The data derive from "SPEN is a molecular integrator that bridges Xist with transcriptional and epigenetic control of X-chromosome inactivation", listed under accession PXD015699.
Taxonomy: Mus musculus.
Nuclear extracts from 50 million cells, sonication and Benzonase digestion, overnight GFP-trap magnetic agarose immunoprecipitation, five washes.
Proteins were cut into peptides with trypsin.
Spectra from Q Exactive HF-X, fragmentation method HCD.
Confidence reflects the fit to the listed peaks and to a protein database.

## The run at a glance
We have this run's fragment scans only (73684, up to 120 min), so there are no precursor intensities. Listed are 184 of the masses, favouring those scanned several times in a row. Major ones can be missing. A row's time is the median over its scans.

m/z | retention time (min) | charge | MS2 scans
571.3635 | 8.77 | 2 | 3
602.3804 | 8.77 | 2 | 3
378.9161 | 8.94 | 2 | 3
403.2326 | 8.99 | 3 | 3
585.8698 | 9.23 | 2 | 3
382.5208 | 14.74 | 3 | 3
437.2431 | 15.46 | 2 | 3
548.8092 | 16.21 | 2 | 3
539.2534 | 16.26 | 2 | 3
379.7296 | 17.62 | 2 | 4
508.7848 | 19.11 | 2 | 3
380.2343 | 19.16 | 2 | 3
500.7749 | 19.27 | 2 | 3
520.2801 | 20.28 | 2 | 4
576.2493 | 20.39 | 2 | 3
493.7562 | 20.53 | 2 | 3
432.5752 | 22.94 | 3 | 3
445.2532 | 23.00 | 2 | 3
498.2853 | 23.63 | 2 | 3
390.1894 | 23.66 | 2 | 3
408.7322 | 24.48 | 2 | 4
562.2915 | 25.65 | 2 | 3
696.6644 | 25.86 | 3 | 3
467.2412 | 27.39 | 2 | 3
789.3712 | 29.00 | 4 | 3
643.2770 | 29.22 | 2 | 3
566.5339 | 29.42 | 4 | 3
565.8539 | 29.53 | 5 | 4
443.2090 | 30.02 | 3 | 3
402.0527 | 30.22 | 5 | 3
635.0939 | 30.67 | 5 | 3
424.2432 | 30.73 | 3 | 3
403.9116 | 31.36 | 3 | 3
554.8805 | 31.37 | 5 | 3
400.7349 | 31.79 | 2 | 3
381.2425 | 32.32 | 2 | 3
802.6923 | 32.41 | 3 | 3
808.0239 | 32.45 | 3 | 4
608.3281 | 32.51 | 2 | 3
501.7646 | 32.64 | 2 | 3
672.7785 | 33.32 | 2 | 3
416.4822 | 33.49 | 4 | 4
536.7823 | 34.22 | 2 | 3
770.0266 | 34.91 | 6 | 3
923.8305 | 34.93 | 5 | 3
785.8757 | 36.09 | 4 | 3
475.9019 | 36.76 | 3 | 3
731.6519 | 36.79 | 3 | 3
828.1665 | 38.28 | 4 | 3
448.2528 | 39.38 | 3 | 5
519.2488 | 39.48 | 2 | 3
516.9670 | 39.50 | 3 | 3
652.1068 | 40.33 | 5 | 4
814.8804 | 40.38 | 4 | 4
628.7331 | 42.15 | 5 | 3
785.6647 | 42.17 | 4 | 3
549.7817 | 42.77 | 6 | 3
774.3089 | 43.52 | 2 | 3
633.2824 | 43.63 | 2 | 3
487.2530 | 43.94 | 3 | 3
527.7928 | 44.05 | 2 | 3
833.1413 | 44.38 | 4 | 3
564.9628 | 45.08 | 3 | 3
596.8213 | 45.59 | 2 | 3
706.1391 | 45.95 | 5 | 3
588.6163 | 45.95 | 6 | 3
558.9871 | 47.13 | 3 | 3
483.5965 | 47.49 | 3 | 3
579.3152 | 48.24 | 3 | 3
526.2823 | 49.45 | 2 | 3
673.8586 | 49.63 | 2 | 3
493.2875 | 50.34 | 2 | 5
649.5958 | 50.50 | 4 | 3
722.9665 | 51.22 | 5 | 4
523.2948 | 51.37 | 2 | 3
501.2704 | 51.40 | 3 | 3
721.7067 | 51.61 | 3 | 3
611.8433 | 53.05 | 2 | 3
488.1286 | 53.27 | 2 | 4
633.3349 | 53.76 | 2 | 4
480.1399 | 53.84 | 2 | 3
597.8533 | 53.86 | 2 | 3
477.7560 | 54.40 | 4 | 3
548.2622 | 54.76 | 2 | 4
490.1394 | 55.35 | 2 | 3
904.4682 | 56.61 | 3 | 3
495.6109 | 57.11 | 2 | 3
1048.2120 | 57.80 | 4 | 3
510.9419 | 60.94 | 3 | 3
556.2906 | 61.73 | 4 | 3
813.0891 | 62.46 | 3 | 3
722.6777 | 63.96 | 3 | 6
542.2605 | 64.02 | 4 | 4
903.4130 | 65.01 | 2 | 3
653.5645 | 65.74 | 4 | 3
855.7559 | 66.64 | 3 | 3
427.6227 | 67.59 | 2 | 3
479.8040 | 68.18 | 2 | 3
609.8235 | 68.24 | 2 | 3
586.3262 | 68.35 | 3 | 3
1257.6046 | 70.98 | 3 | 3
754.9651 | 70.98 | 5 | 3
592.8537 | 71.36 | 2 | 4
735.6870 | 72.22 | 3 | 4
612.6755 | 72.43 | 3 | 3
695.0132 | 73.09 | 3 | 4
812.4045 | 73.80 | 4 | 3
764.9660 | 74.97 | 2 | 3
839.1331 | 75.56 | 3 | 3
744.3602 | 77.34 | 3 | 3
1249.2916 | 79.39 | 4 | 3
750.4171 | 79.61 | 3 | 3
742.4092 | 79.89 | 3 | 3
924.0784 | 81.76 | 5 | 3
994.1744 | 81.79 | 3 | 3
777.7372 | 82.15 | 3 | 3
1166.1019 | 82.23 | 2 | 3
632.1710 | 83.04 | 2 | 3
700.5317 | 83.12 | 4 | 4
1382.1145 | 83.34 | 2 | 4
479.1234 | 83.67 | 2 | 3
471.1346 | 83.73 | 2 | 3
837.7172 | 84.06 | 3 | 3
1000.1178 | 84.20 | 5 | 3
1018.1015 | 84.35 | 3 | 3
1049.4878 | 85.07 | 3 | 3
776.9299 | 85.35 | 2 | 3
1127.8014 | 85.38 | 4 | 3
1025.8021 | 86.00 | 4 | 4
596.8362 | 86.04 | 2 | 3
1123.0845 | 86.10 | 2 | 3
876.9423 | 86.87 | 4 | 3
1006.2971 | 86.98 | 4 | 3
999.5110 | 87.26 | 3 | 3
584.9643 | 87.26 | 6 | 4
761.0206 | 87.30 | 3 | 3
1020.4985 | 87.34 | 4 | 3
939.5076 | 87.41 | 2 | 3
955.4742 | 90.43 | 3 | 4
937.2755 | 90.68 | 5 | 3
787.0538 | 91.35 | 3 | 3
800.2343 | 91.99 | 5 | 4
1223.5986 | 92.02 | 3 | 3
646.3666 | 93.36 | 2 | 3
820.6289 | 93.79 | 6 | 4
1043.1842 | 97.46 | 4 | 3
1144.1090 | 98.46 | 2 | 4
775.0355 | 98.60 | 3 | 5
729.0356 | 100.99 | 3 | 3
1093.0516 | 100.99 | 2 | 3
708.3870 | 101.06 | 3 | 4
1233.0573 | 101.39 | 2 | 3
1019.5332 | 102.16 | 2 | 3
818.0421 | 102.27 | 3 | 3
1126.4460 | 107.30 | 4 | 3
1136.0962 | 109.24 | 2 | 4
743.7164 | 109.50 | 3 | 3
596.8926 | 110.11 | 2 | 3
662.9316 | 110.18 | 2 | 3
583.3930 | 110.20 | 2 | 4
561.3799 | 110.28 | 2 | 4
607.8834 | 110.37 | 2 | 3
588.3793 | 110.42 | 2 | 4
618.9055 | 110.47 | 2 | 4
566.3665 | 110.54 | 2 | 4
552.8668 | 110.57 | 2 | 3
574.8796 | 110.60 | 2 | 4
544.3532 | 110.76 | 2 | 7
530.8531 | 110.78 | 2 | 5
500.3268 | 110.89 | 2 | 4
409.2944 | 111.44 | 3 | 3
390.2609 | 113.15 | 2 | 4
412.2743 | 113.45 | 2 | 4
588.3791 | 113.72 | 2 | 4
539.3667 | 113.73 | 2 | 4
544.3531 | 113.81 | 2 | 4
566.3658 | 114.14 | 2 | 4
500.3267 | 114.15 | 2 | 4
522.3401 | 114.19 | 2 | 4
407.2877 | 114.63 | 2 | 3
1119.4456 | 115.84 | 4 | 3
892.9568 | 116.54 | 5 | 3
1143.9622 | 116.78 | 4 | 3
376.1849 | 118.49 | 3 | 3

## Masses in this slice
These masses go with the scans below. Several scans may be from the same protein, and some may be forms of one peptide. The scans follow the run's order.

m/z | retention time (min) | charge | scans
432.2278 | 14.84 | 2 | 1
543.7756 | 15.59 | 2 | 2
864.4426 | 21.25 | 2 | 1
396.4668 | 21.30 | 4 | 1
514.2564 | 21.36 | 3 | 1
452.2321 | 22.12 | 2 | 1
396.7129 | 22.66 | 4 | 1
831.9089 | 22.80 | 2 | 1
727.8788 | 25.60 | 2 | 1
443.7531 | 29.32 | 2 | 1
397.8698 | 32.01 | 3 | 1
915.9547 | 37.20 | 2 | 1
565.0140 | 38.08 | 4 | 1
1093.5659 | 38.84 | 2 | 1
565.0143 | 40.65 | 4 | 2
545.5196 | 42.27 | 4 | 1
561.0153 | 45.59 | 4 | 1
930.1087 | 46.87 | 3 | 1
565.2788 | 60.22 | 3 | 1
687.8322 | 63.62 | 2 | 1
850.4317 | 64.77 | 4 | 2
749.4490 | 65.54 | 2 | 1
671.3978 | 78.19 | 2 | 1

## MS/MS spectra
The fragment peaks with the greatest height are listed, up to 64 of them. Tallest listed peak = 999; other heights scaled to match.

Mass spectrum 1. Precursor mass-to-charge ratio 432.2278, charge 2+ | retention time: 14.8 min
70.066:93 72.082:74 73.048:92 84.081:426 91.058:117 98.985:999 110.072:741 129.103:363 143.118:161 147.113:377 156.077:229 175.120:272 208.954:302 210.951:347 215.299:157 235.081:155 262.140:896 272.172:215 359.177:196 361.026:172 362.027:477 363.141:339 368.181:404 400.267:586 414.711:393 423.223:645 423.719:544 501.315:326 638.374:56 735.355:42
Matched peaks:
147.113,y1 +K
400.267,y3 +PR
501.315,y4 +T
638.374,y5 +H
363.141,b3 +(-17.03)-QNH
359.177,b6++ +TPR
129.103,y1-H2O
423.223,precursor-H2O++
423.719,precursor-NH3++
70.066,P immonium
84.081,K-NH3 immonium
110.072,H immonium
Candidate peptides:
1. (-17.03)-QNHTPRK: fairly confident

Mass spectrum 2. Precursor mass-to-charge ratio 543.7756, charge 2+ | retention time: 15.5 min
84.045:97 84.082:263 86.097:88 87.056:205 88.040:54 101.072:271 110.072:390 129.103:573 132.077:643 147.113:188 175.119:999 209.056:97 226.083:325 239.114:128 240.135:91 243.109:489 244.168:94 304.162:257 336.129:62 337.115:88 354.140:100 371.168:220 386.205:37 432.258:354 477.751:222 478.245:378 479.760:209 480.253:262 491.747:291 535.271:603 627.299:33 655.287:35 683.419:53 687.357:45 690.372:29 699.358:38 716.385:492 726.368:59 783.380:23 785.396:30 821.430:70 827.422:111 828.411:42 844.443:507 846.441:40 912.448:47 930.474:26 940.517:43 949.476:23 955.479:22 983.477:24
Matched peaks:
175.119,y1 +R
304.162,y2 +E
432.258,y3 +K
716.385,y5 +FH
844.443,y6 +Q
243.109,b2 +NQ
371.168,b3 +Q
699.358,y5-NH3
827.422,y6-NH3
955.479,y7-NH3
477.751,y7-H2O++
478.245,y7-NH3++
226.083,b2-NH3
354.140,b3-NH3
87.056,a1
84.045,E-H2O immonium
84.082,K-NH3 immonium
101.072,Q immonium
110.072,H immonium
Candidate peptides:
1. NQQFHKER: confident

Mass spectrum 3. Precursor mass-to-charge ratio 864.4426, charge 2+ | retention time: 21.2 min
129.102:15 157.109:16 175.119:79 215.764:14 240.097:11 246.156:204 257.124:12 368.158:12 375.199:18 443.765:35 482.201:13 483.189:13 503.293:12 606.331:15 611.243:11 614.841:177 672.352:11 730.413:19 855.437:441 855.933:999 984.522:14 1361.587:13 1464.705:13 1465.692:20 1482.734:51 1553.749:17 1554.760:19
Matched peaks:
175.119,y1 +R
246.156,y2 +A
375.199,y3 +E
503.293,y4 +K
443.765,y7++ +RNI
614.841,y10++ +QVD
672.352,y11++ +D
257.124,b2 +QQ
1482.734,b12
157.109,y1-H2O
984.522,y8-NH3
606.331,y10-NH3++
240.097,b2-NH3
368.158,b3-NH3
482.201,b4-H2O
483.189,b4-NH3
611.243,b5-NH3
1464.705,b12-H2O
1465.692,b12-NH3
855.437,precursor-H2O++
855.933,precursor-NH3++
Candidate peptides:
1. QQQDQVDRNIKEAR: confident

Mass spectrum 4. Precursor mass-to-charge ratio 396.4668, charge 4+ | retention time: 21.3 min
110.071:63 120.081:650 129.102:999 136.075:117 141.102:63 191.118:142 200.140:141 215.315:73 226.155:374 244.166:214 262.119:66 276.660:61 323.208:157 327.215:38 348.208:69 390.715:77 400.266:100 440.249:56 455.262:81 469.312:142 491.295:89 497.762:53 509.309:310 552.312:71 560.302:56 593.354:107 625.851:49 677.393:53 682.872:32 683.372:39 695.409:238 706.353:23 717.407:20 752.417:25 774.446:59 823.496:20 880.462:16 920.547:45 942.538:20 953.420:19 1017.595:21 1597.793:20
Matched peaks:
400.266,y3 +PRK
752.417,y6 +NHT
625.851,y10++
682.872,y11++ +N
129.102,y1-H2O
560.302,y9-H2O++
191.118,a2
110.071,H immonium
120.081,F immonium
683.372,y11++ iso1
Candidate peptides:
1. AFNLEKQNHTPRK: fairly confident

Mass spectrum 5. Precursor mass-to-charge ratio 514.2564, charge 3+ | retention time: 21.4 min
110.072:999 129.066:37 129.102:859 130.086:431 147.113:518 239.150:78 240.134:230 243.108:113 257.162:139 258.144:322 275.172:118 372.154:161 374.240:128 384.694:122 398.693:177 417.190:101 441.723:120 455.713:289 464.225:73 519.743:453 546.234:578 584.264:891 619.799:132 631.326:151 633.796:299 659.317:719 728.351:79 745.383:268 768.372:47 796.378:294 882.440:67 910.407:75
Matched peaks:
147.113,y1 +K
275.172,y2 +Q
374.240,y3 +V
745.383,y6 +NQE
882.440,y7 +H
441.723,y7++
417.190,b3 +RME
546.234,b4 +E
659.317,b5 +L
796.378,b6 +H
398.693,b6++
455.713,b7++ +N
519.743,b8++ +Q
584.264,b9++ +E
633.796,b10++ +V
129.102,y1-H2O
130.086,y1-NH3
257.162,y2-H2O
258.144,y2-NH3
728.351,y6-NH3
631.326,a5
243.108,NQ internal
372.154,NQE internal
110.072,H immonium
Candidate peptides:
1. RMEELHNQEVQK: confident

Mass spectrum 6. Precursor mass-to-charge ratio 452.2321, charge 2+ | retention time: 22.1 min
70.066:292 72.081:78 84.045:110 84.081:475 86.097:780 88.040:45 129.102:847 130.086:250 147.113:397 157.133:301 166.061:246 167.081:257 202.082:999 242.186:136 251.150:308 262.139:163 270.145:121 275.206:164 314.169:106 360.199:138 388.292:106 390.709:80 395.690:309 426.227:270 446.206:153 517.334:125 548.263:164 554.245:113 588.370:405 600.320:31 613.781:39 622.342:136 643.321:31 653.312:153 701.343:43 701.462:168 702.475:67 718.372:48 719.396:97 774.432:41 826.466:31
Matched peaks:
147.113,y1 +K
262.139,y2 +D
554.245,y4 +YE
653.312,y5 +V
395.690,y6++ +H
251.150,b2 +IH
129.102,y1-H2O
130.086,y1-NH3
72.081,V immonium
84.045,E-H2O immonium
84.081,K-NH3 immonium
86.097,L/I immonium
88.040,D immonium
Candidate peptides:
1. IHVYEDK: confident

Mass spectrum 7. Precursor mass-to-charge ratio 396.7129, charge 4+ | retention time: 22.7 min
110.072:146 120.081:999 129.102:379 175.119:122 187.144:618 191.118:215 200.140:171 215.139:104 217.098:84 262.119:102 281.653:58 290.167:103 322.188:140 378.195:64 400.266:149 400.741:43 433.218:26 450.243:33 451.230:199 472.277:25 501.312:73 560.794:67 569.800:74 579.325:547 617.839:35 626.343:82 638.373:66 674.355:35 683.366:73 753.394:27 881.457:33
Compared with scan 4, the neutral mass is about 0.98 Da heavier. The peaks in common include that scan's y3. Moved by the same mass, divided by the ion's charge: that scan's y6 to 753.394, y10++ to 626.343, y11++ to 683.366.
Matched peaks:
400.266,y3 +PRK
501.312,y4 +T
638.373,y5 +H
753.394,y6 +N(+0.98)
881.457,y7 +Q
569.800,y9++ +EK
626.343,y10++ +L
683.366,y11++ +N
129.102,y1-H2O
560.794,y9-H2O++
674.355,y11-H2O++
191.118,a2
262.119,FN internal
110.072,H immonium
120.081,F immonium
Candidate peptides:
1. AFNLEKQN(+0.98)HTPRK: fairly confident
2. AFNLEKQ(+0.98)NHTPRK: doubtful
The site of the modification is ambiguous.

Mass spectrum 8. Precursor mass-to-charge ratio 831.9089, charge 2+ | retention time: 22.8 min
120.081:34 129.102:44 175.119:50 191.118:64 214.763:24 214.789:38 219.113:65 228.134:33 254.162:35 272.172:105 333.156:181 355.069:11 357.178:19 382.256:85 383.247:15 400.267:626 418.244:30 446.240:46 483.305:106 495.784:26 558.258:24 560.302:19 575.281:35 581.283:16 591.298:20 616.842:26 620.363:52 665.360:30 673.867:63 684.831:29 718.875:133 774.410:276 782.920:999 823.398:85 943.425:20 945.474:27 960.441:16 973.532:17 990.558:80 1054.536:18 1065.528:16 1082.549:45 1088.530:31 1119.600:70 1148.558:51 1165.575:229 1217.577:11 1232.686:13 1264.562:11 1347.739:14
Matched peaks:
400.267,y3 +PRK
581.283,y4 +T(+79.97)
960.441,y7 +QNH
1088.530,y8 +K
1217.577,y9 +E
219.113,b2 +AF
333.156,b3 +N
446.240,b4 +L
575.281,b5 +E
945.474,b8 +KQN
1082.549,b9 +H
129.102,y1-H2O
382.256,y3-H2O
483.305,y4-H3PO4
620.363,y5-H3PO4
943.425,y7-NH3
990.558,y8-H3PO4
495.784,y8-H3PO4++
1119.600,y9-H3PO4
560.302,y9-H3PO4++
1232.686,y10-H3PO4
616.842,y10-H3PO4++
673.867,y11-H3PO4++
558.258,b5-NH3
1165.575,b10-H3PO4
191.118,a2
418.244,a4
1054.536,a9
782.920,precursor-H3PO4++
823.398,precursor-NH3++
228.134,NL internal
254.162,PR internal
357.178,NLE internal
120.081,F immonium
Candidate peptides:
1. AFNLEKQNHT(+79.97)PRK: leaning

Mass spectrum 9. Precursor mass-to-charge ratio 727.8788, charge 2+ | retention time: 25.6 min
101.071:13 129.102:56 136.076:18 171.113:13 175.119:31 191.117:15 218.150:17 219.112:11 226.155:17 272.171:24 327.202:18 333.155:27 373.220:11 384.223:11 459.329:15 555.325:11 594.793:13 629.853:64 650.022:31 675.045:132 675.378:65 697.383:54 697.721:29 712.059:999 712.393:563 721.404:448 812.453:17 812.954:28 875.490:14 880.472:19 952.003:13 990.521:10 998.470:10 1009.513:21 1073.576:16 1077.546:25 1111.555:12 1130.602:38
Matched peaks:
175.119,y1 +R
272.171,y2 +P
373.220,y3 +T
880.472,y7
1009.513,y8 +E
219.112,b2 +AF
333.155,b3 +N
191.117,a2
101.071,Q immonium
Candidate peptides:
1. AFNLEKQNHTPR: fairly confident

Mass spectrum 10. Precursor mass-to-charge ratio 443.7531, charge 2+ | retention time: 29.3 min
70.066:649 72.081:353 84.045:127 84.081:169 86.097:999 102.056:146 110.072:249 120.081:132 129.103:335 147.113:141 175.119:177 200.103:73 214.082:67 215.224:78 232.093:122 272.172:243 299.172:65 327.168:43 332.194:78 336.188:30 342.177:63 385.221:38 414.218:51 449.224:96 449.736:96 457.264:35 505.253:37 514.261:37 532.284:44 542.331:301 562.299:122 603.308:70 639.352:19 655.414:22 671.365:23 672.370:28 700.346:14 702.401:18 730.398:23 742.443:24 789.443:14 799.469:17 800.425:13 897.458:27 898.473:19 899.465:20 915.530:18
Matched peaks:
147.113,y1 +K
332.194,y3 +GQ
542.331,y5 +PL
655.414,y6 +L
742.443,y7 +S
799.469,y8 +G
232.093,b3 +SGS
129.103,y1-H2O
214.082,b3-H2O
327.168,b4-H2O
299.172,LGQ internal
70.066,P immonium
84.045,Q-NH3 immonium
84.081,K-NH3 immonium
86.097,L/I immonium
Candidate peptides:
1. SGSLPLGQK: confident
Likely interfering peptide: RLDEWVDKNR (3+, m/z 444.23): y1 175.119, b3 385.221, b4 514.261, y4 532.284, b5 700.346

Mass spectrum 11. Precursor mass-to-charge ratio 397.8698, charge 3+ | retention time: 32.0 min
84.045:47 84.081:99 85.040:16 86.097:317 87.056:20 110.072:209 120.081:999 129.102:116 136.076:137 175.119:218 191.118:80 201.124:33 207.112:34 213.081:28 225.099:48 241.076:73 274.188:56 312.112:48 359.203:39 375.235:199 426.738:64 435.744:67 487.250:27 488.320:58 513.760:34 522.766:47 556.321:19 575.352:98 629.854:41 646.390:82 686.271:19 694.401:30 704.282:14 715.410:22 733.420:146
Matched peaks:
175.119,y1 +R
274.188,y2 +V
375.235,y3 +T
488.320,y4 +L
575.352,y5 +S
646.390,y6 +A
733.420,y7 +S
435.744,y8++ +H
487.250,y9++ +C
522.766,y10++ +A
704.282,b7
715.410,y7-H2O
426.738,y8-H2O++
513.760,y10-H2O++
686.271,b7-H2O
191.118,a2
201.124,SL internal
213.081,CH-CO internal
225.099,HS internal
241.076,CH internal
312.112,ACH internal
86.097,L/I immonium
110.072,H immonium
120.081,F immonium
Candidate peptides:
1. FACHSASLTVR: confident

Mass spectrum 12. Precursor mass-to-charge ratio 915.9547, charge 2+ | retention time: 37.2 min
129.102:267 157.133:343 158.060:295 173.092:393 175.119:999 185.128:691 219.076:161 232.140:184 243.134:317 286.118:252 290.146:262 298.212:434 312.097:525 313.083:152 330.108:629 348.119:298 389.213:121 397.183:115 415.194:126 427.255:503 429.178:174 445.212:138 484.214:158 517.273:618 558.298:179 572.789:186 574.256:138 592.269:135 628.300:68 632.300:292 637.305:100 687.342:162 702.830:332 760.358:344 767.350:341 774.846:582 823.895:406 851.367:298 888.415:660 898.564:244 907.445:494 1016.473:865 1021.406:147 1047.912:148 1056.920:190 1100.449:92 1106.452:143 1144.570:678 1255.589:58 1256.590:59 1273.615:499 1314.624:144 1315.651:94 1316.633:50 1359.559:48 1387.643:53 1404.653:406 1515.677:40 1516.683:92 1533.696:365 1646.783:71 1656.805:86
Matched peaks:
175.119,y1 +R
290.146,y2 +D
389.213,y3 +V
517.273,y4 +Q
632.300,y5 +D
760.358,y6 +Q
888.415,y7 +Q
1016.473,y8 +Q
1144.570,y9 +K
572.789,y9++
1273.615,y10 +E
637.305,y10++
1404.653,y11 +M
702.830,y11++
1533.696,y12 +E
767.350,y12++
1646.783,y13 +I
823.895,y13++
185.128,b2 +AL
298.212,b3 +I
427.255,b4 +E
558.298,b5 +M
687.342,b6 +E
1314.624,b11
1256.590,y10-NH3
628.300,y10-H2O++
1515.677,y12-H2O
1516.683,y12-NH3
157.133,a2
907.445,precursor-NH3++
243.134,IE internal
Candidate peptides:
1. ALIEMEKQQQDQVDR: confident

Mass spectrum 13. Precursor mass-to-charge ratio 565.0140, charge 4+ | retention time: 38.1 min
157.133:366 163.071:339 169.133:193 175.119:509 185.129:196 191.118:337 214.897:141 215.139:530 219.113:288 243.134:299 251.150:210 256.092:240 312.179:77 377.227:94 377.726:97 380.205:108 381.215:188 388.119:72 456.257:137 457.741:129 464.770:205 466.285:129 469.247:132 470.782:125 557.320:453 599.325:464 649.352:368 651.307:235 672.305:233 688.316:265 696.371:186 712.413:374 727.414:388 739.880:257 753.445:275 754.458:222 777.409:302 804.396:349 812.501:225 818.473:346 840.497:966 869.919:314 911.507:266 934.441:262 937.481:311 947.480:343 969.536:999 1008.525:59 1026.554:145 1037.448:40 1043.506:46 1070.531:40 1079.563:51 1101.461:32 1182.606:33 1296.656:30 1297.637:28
Matched peaks:
175.119,y1 +R
649.352,y5
777.409,y6 +Q
457.741,y7++ +H
1043.506,y8 +E
739.880,y12++
804.396,y13++ +E
869.919,y14++ +M
934.441,y15++ +E
672.305,y16+++ +M(+15.99)
243.134,b2 +LE
651.307,b16+++
215.139,a2
Candidate peptides:
1. LEM(+15.99)EMEAARHEHQVMLMR: fairly confident

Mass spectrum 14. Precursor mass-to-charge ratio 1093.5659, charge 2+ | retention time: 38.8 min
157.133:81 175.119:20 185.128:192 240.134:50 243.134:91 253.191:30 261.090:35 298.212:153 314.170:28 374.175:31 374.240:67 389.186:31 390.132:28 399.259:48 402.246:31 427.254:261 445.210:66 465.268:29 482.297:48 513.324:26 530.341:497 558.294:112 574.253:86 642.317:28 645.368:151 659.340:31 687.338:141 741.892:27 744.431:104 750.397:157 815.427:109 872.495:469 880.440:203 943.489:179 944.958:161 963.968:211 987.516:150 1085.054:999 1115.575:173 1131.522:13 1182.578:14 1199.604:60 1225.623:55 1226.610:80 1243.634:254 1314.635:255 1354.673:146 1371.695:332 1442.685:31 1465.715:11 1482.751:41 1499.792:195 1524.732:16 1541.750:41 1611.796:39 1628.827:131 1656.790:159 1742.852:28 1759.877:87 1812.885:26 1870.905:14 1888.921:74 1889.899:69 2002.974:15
Relative to scan 12, the neutral mass is about 355.22 Da heavier. The peaks in common include scan 12's b2, b3, b4, b5, b6 and b11. Moved by the same mass: scan 12's y1 to 530.341 (y4 here), y2 to 645.368 (y5 here), y3 to 744.431 (y6 here), y4 to 872.495 (y7 here), y5 to 987.516 (y8 here).
Matched peaks:
374.240,y3 +NIK
530.341,y4 +R
645.368,y5 +D
744.431,y6 +V
872.495,y7 +Q
987.516,y8 +D
1115.575,y9 +Q
1243.634,y10 +Q
1371.695,y11 +Q
1499.792,y12 +K
750.397,y12++
1628.827,y13 +E
1759.877,y14 +M
880.440,y14++
1888.921,y15 +E
944.958,y15++
185.128,b2 +AL
298.212,b3 +I
427.254,b4 +E
558.294,b5 +M
687.338,b6 +E
815.427,b7 +K
943.489,b8 +Q
1199.604,b10 +QQ
1314.635,b11 +D
1442.685,b12 +Q
1541.750,b13 +V
1656.790,b14 +D
1812.885,b15 +R
963.968,b16++ +N
1225.623,y10-H2O
1226.610,y10-NH3
1354.673,y11-NH3
1482.751,y12-NH3
741.892,y12-NH3++
1611.796,y13-NH3
1742.852,y14-NH3
1870.905,y15-H2O
1182.578,b10-NH3
1524.732,b13-NH3
157.133,a2
399.259,a4
659.340,a6
1085.054,precursor-NH3++
243.134,IE internal
261.090,EM internal
374.175,IEM internal
389.186,MEK internal
390.132,EME internal
Candidate peptides:
1. ALIEMEKQQQDQVDRNIK: confident

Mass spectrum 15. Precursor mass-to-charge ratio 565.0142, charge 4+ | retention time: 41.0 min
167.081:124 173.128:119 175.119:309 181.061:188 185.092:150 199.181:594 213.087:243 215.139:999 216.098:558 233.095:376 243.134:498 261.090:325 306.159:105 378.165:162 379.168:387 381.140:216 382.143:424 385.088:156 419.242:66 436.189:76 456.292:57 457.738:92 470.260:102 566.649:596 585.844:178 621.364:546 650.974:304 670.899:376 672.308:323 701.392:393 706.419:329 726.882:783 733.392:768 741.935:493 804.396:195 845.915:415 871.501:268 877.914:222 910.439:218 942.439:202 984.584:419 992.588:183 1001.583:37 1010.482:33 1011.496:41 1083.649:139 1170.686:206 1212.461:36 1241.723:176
The same precursor as scan 13, but 3 min later. A modification may sit on another residue here, which would move the fragments between the two sites. Shared peaks include that scan's b2, y1, y7++, y13++ and y16+++.
Matched peaks:
175.119,y1 +R
306.159,y2 +M
419.242,y3 +L
457.738,y7++
804.396,y13++
877.914,y14++ +M(+15.99)
942.439,y15++ +E
672.308,y16+++ +M
243.134,b2 +LE
845.915,y14-CH4SO++
910.439,y15-CH4SO++
215.139,a2
Candidate peptides:
1. LEMEM(+15.99)EAARHEHQVMLMR: leaning
2. LEMEMEAARHEHQVM(+15.99)LMR: doubtful
The site of the modification is ambiguous.

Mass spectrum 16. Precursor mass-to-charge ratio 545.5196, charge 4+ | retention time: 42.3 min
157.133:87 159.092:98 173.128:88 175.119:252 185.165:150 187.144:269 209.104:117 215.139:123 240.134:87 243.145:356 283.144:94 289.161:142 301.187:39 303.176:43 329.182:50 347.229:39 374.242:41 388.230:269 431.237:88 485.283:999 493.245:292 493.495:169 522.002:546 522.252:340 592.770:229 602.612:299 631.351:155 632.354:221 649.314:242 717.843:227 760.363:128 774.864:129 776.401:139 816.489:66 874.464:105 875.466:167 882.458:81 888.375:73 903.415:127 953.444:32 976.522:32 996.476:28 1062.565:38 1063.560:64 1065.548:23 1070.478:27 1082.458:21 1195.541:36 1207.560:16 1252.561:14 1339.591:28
Compared with scan 5, the neutral mass is about 638.30 Da heavier. Shared peaks include scan 5's y3. Moved by the same mass, divided by the ion's charge: scan 5's b6++ to 717.843 (b11++ here), b7++ to 774.864 (b12++ here), b9++ to 903.415 (b14++ here).
Matched peaks:
374.242,y3 +VQK
592.770,b9++
649.314,b10++ +L
717.843,b11++ +H
774.864,b12++ +N
903.415,b14++ +QE
602.612,b14+++
Candidate peptides:
1. (-17.03)-QEELRRMEELHNQEVQK: fairly confident

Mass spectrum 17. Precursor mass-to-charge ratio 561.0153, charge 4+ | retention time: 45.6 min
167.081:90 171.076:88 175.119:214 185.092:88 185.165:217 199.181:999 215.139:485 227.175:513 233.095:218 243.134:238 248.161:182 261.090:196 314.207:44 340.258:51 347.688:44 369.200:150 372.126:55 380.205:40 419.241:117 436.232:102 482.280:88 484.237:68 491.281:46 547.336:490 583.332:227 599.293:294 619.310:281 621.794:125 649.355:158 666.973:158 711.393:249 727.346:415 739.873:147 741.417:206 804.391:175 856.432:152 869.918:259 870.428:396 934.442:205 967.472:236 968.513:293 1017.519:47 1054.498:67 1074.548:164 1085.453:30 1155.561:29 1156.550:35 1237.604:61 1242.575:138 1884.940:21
Compared with scan 13, this peptide measures about 15.99 Da lighter. Shared peaks include scan 13's b2, y1, y5, y12++, y13++, y14++ and y15++. Moved by the same mass, divided by the ion's charge: that scan's y16+++ to 666.973.
Matched peaks:
175.119,y1 +R
419.241,y3 +LM
649.355,y5 +VM
739.873,y12++
804.391,y13++ +E
869.918,y14++ +M
934.442,y15++ +E
666.973,y16+++ +M
243.134,b2 +LE
215.139,a2
Candidate peptides:
1. LEMEMEAARHEHQVMLMR: fairly confident
Likely interfering peptide: HIANYISGIQTIGHR (3+, m/z 560.64): y3 369.200, b4 436.232, y4 482.280, y5 583.332, b5 599.293, y6 711.393, b8 856.432

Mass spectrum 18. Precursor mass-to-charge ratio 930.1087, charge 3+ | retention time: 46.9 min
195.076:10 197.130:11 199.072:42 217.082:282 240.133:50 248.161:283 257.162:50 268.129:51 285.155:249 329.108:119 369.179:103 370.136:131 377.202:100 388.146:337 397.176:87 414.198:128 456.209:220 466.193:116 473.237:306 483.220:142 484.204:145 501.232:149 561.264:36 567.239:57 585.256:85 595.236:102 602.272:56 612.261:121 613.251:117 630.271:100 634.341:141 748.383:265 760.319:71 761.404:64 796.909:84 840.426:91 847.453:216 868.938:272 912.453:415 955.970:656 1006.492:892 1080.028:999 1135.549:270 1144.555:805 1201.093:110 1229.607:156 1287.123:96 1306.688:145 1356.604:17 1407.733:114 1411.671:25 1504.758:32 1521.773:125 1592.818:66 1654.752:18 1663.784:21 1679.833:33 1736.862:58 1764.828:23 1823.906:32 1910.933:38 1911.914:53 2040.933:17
Matched peaks:
248.161,y2 +TK
377.202,y3 +E
634.341,y6 +GSL
748.383,y7 +N
847.453,y8 +V
1306.688,y12
1407.733,y13 +T
1521.773,y14 +N
1592.818,y15 +A
796.909,y15++
1679.833,y16 +S
840.426,y16++
1736.862,y17 +G
868.938,y17++
1823.906,y18 +S
912.453,y18++
1910.933,y19 +S
955.970,y19++
1006.492,y20++ +T
1080.028,y21++ +F
1144.555,y22++ +E
1201.093,y23++ +L
1229.607,y24++ +G
217.082,b2 +SE
388.146,b4 +NG
501.232,b5 +L
630.271,b6 +E
2040.933,b20
1504.758,y14-NH3
1135.549,y22-H2O++
199.072,b2-H2O
370.136,b4-H2O
483.220,b5-H2O
484.204,b5-NH3
612.261,b6-H2O
613.251,b6-NH3
760.319,b7-NH3
473.237,a5
285.155,NGL internal
414.198,ENGL internal
Candidate peptides:
1. SENGLEFTSSGSANTETTKVNGSLETK: confident

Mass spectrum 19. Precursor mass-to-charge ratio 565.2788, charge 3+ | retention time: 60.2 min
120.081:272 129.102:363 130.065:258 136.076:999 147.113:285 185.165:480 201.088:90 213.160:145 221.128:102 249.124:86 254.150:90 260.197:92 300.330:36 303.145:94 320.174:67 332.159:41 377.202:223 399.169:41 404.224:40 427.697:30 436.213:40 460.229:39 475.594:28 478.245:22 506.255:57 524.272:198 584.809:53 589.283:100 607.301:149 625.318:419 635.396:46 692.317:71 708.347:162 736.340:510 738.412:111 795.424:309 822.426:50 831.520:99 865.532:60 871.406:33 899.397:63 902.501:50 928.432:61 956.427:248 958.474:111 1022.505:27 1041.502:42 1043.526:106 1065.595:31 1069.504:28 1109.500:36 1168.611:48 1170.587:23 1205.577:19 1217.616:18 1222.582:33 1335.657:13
Matched peaks:
147.113,y1 +K
377.202,y3 +TE
524.272,y4 +F
625.318,y5 +T
738.412,y6 +L
795.424,y7 +G
958.474,y8 +Y
320.174,b2 +YR
506.255,b3 +W
607.301,b4 +T
736.340,b5 +E
899.397,b6 +Y
956.427,b7 +G
1069.504,b8 +L
129.102,y1-H2O
1170.587,y10-H2O
303.145,b2-NH3
589.283,b4-H2O
708.347,a5
871.406,a6
928.432,a7
221.128,TF-CO internal
249.124,TF internal
120.081,F immonium
136.076,Y immonium
Candidate peptides:
1. YRWTEYGLTFTEK: confident

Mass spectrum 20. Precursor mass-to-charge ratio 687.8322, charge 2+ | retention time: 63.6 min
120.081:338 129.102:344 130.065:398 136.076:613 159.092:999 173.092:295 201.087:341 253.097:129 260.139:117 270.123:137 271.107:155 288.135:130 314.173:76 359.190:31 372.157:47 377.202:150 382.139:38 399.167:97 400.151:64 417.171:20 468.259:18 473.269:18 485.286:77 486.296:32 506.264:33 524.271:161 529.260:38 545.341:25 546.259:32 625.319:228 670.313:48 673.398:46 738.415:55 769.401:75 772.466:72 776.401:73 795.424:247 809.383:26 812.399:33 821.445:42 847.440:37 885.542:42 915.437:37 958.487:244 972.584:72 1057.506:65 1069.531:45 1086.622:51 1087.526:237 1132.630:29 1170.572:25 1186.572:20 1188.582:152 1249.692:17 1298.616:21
Relative to scan 19, this peptide measures about 319.16 Da lighter. The peaks in common include scan 19's y3, y4, y5, y7 and y8. Shifted by that mass: scan 19's b4 to 288.135 (b2 here), b5 to 417.171 (b3 here).
Matched peaks:
377.202,y3 +TEK
524.271,y4 +F
625.319,y5 +T
795.424,y7 +GL
958.487,y8 +Y
1087.526,y9 +E
1188.582,y10 +T
288.135,b2 +WT
417.171,b3 +E
129.102,y1-H2O
359.190,y3-H2O
506.264,y4-H2O
1069.531,y9-H2O
1170.572,y10-H2O
270.123,b2-H2O
399.167,b3-H2O
260.139,a2
120.081,F immonium
136.076,Y immonium
159.092,W immonium
Candidate peptides:
1. WTEYGLTFTEK: confident

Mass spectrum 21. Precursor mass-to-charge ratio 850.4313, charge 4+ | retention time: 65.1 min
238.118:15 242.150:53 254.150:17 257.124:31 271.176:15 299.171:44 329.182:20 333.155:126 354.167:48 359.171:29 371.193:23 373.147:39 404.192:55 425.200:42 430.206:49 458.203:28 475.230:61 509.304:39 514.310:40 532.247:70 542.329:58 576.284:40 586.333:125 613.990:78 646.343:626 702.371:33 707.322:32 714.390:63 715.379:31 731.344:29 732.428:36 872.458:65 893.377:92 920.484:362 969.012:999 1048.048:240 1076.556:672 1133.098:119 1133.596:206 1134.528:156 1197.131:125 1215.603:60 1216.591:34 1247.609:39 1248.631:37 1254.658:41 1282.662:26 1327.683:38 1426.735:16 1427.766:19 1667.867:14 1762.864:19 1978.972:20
Matched peaks:
514.310,y4
1254.658,y12
920.484,y17++
613.990,y17+++
969.012,y18++ +P
646.343,y18+++
1048.048,y20++ +GT
1076.556,y21++ +G
1133.098,y22++ +I
1197.131,y24++ +GA
333.155,b3 +FGQ
404.192,b4 +A
475.230,b5 +A
576.284,b6 +T
707.322,b7 +M
893.377,b9 +EG
1134.528,b12 +IGA
1247.609,b13 +I
458.203,b5-NH3
242.150,IGA internal
257.124,GQA internal
299.171,GIGA internal
329.182,IGGT internal
430.206,PAFN internal
1133.596,y22++ iso1
Candidate peptides:
1. FGQAATMEGIGAIGGTPPAFNRPAPGAEFAPNKR: fairly confident

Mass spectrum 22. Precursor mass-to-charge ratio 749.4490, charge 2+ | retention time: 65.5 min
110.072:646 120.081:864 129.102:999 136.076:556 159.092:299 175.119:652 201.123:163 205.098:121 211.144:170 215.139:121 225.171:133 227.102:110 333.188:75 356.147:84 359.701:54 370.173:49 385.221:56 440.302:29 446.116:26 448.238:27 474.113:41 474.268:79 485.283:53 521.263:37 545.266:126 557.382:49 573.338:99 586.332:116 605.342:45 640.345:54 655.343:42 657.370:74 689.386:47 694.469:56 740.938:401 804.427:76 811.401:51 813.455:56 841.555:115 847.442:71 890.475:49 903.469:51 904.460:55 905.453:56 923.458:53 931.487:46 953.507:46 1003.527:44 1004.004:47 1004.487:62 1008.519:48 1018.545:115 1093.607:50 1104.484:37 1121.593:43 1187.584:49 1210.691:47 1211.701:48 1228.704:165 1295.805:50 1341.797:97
Matched peaks:
175.119,y1 +R
657.370,y6
804.427,y7 +F
1228.704,y11
1341.797,y12 +L
694.469,b6
1210.691,b11
385.221,y3-NH3
640.345,y6-NH3
1211.701,y11-NH3
740.938,precursor-NH3++
370.173,PSAN internal
120.081,F immonium
Candidate peptides:
1. RLPLTLFPSANLR: confident

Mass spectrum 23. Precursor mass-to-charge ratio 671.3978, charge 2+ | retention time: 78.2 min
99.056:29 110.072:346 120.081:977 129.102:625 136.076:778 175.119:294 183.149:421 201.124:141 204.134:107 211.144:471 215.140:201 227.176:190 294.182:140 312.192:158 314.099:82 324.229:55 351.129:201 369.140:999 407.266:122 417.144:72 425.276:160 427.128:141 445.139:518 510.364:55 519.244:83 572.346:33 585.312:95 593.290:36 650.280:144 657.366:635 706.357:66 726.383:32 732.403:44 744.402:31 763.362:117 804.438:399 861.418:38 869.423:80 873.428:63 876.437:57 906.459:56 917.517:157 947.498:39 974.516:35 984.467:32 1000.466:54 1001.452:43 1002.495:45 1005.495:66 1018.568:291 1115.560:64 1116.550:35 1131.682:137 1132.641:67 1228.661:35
Relative to scan 22, this peptide measures about 156.10 Da lighter. The peaks in common include that scan's y1, y6 and y7.
Matched peaks:
175.119,y1 +R
657.366,y6
804.438,y7 +F
917.517,y8 +L
1018.568,y9 +T
211.144,b2 +LP
324.229,b3 +L
425.276,b4 +T
407.266,b4-H2O
183.149,a2
294.182,PLT-H2O internal
312.192,PLT internal
572.346,PLTLF internal
120.081,F immonium
Candidate peptides:
1. LPLTLFPSANLR: confident

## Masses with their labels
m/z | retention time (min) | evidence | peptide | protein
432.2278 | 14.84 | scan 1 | (-17.03)-QNHTPRK | Nono
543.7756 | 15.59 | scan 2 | NQQFHKER | Nono
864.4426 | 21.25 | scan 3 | QQQDQVDRNIKEAR | Nono
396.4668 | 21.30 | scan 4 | AFNLEKQNHTPRK | Nono
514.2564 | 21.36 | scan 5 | RMEELHNQEVQK | Nono
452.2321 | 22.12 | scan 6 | IHVYEDK | Ankle2
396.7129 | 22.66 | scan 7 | AFNLEKQN(+0.98)HTPRK (site uncertain) | Nono
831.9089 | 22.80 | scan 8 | AFNLEKQNHT(+79.97)PRK (uncertain) | Nono, if the peptide is right
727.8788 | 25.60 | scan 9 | AFNLEKQNHTPR | Nono
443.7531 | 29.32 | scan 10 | SGSLPLGQK | Ankle2
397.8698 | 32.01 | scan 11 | FACHSASLTVR | Nono
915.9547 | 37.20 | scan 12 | ALIEMEKQQQDQVDR | Nono
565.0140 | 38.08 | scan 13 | LEM(+15.99)EMEAARHEHQVMLMR | Nono
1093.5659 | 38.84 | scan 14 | ALIEMEKQQQDQVDRNIK | Nono
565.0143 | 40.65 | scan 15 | LEMEM(+15.99)EAARHEHQVMLMR (site uncertain) | Nono
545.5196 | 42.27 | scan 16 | (-17.03)-QEELRRMEELHNQEVQK | Nono
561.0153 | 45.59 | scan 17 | LEMEMEAARHEHQVMLMR | Nono
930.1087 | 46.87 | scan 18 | SENGLEFTSSGSANTETTKVNGSLETK | Vdac1
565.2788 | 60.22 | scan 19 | YRWTEYGLTFTEK | Vdac1
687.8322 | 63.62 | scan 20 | WTEYGLTFTEK | Vdac1
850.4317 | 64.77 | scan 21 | FGQAATMEGIGAIGGTPPAFNRPAPGAEFAPNKR | Nono
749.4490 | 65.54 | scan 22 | RLPLTLFPSANLR | Fhl1
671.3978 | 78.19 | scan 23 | LPLTLFPSANLR | Fhl1

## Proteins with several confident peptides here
- Scans 1, 2, 3, 4, 5, 7, 9, 11, 12, 13, 14, 15, 16, 17 and 21: 12 peptides of Non-POU domain-containing octamer-binding protein (Nono, Q99K48). These scans cover residues 6-18, 145-155, 246-253, 275-295, 298-315, 322-338 and 437-470 of its 473 residues. Scan 8 may belong here too.
- Scans 6 and 10: 2 peptides of Ankyrin repeat and LEM domain-containing protein 2 (Ankle2, Q6P1H6). These scans cover residues 223-229 and 687-695 of its 964 residues.
- Scans 18, 19 and 20: 3 peptides of Non-selective voltage-gated ion channel VDAC1 (Vdac1, Q60932). These scans cover residues 48-87 of its 296 residues.
- Scans 22 and 23: 2 peptides of Four and a half LIM domains protein 1 (Fhl1, A2AEY2). These scans cover residues 254-266 of its 323 residues.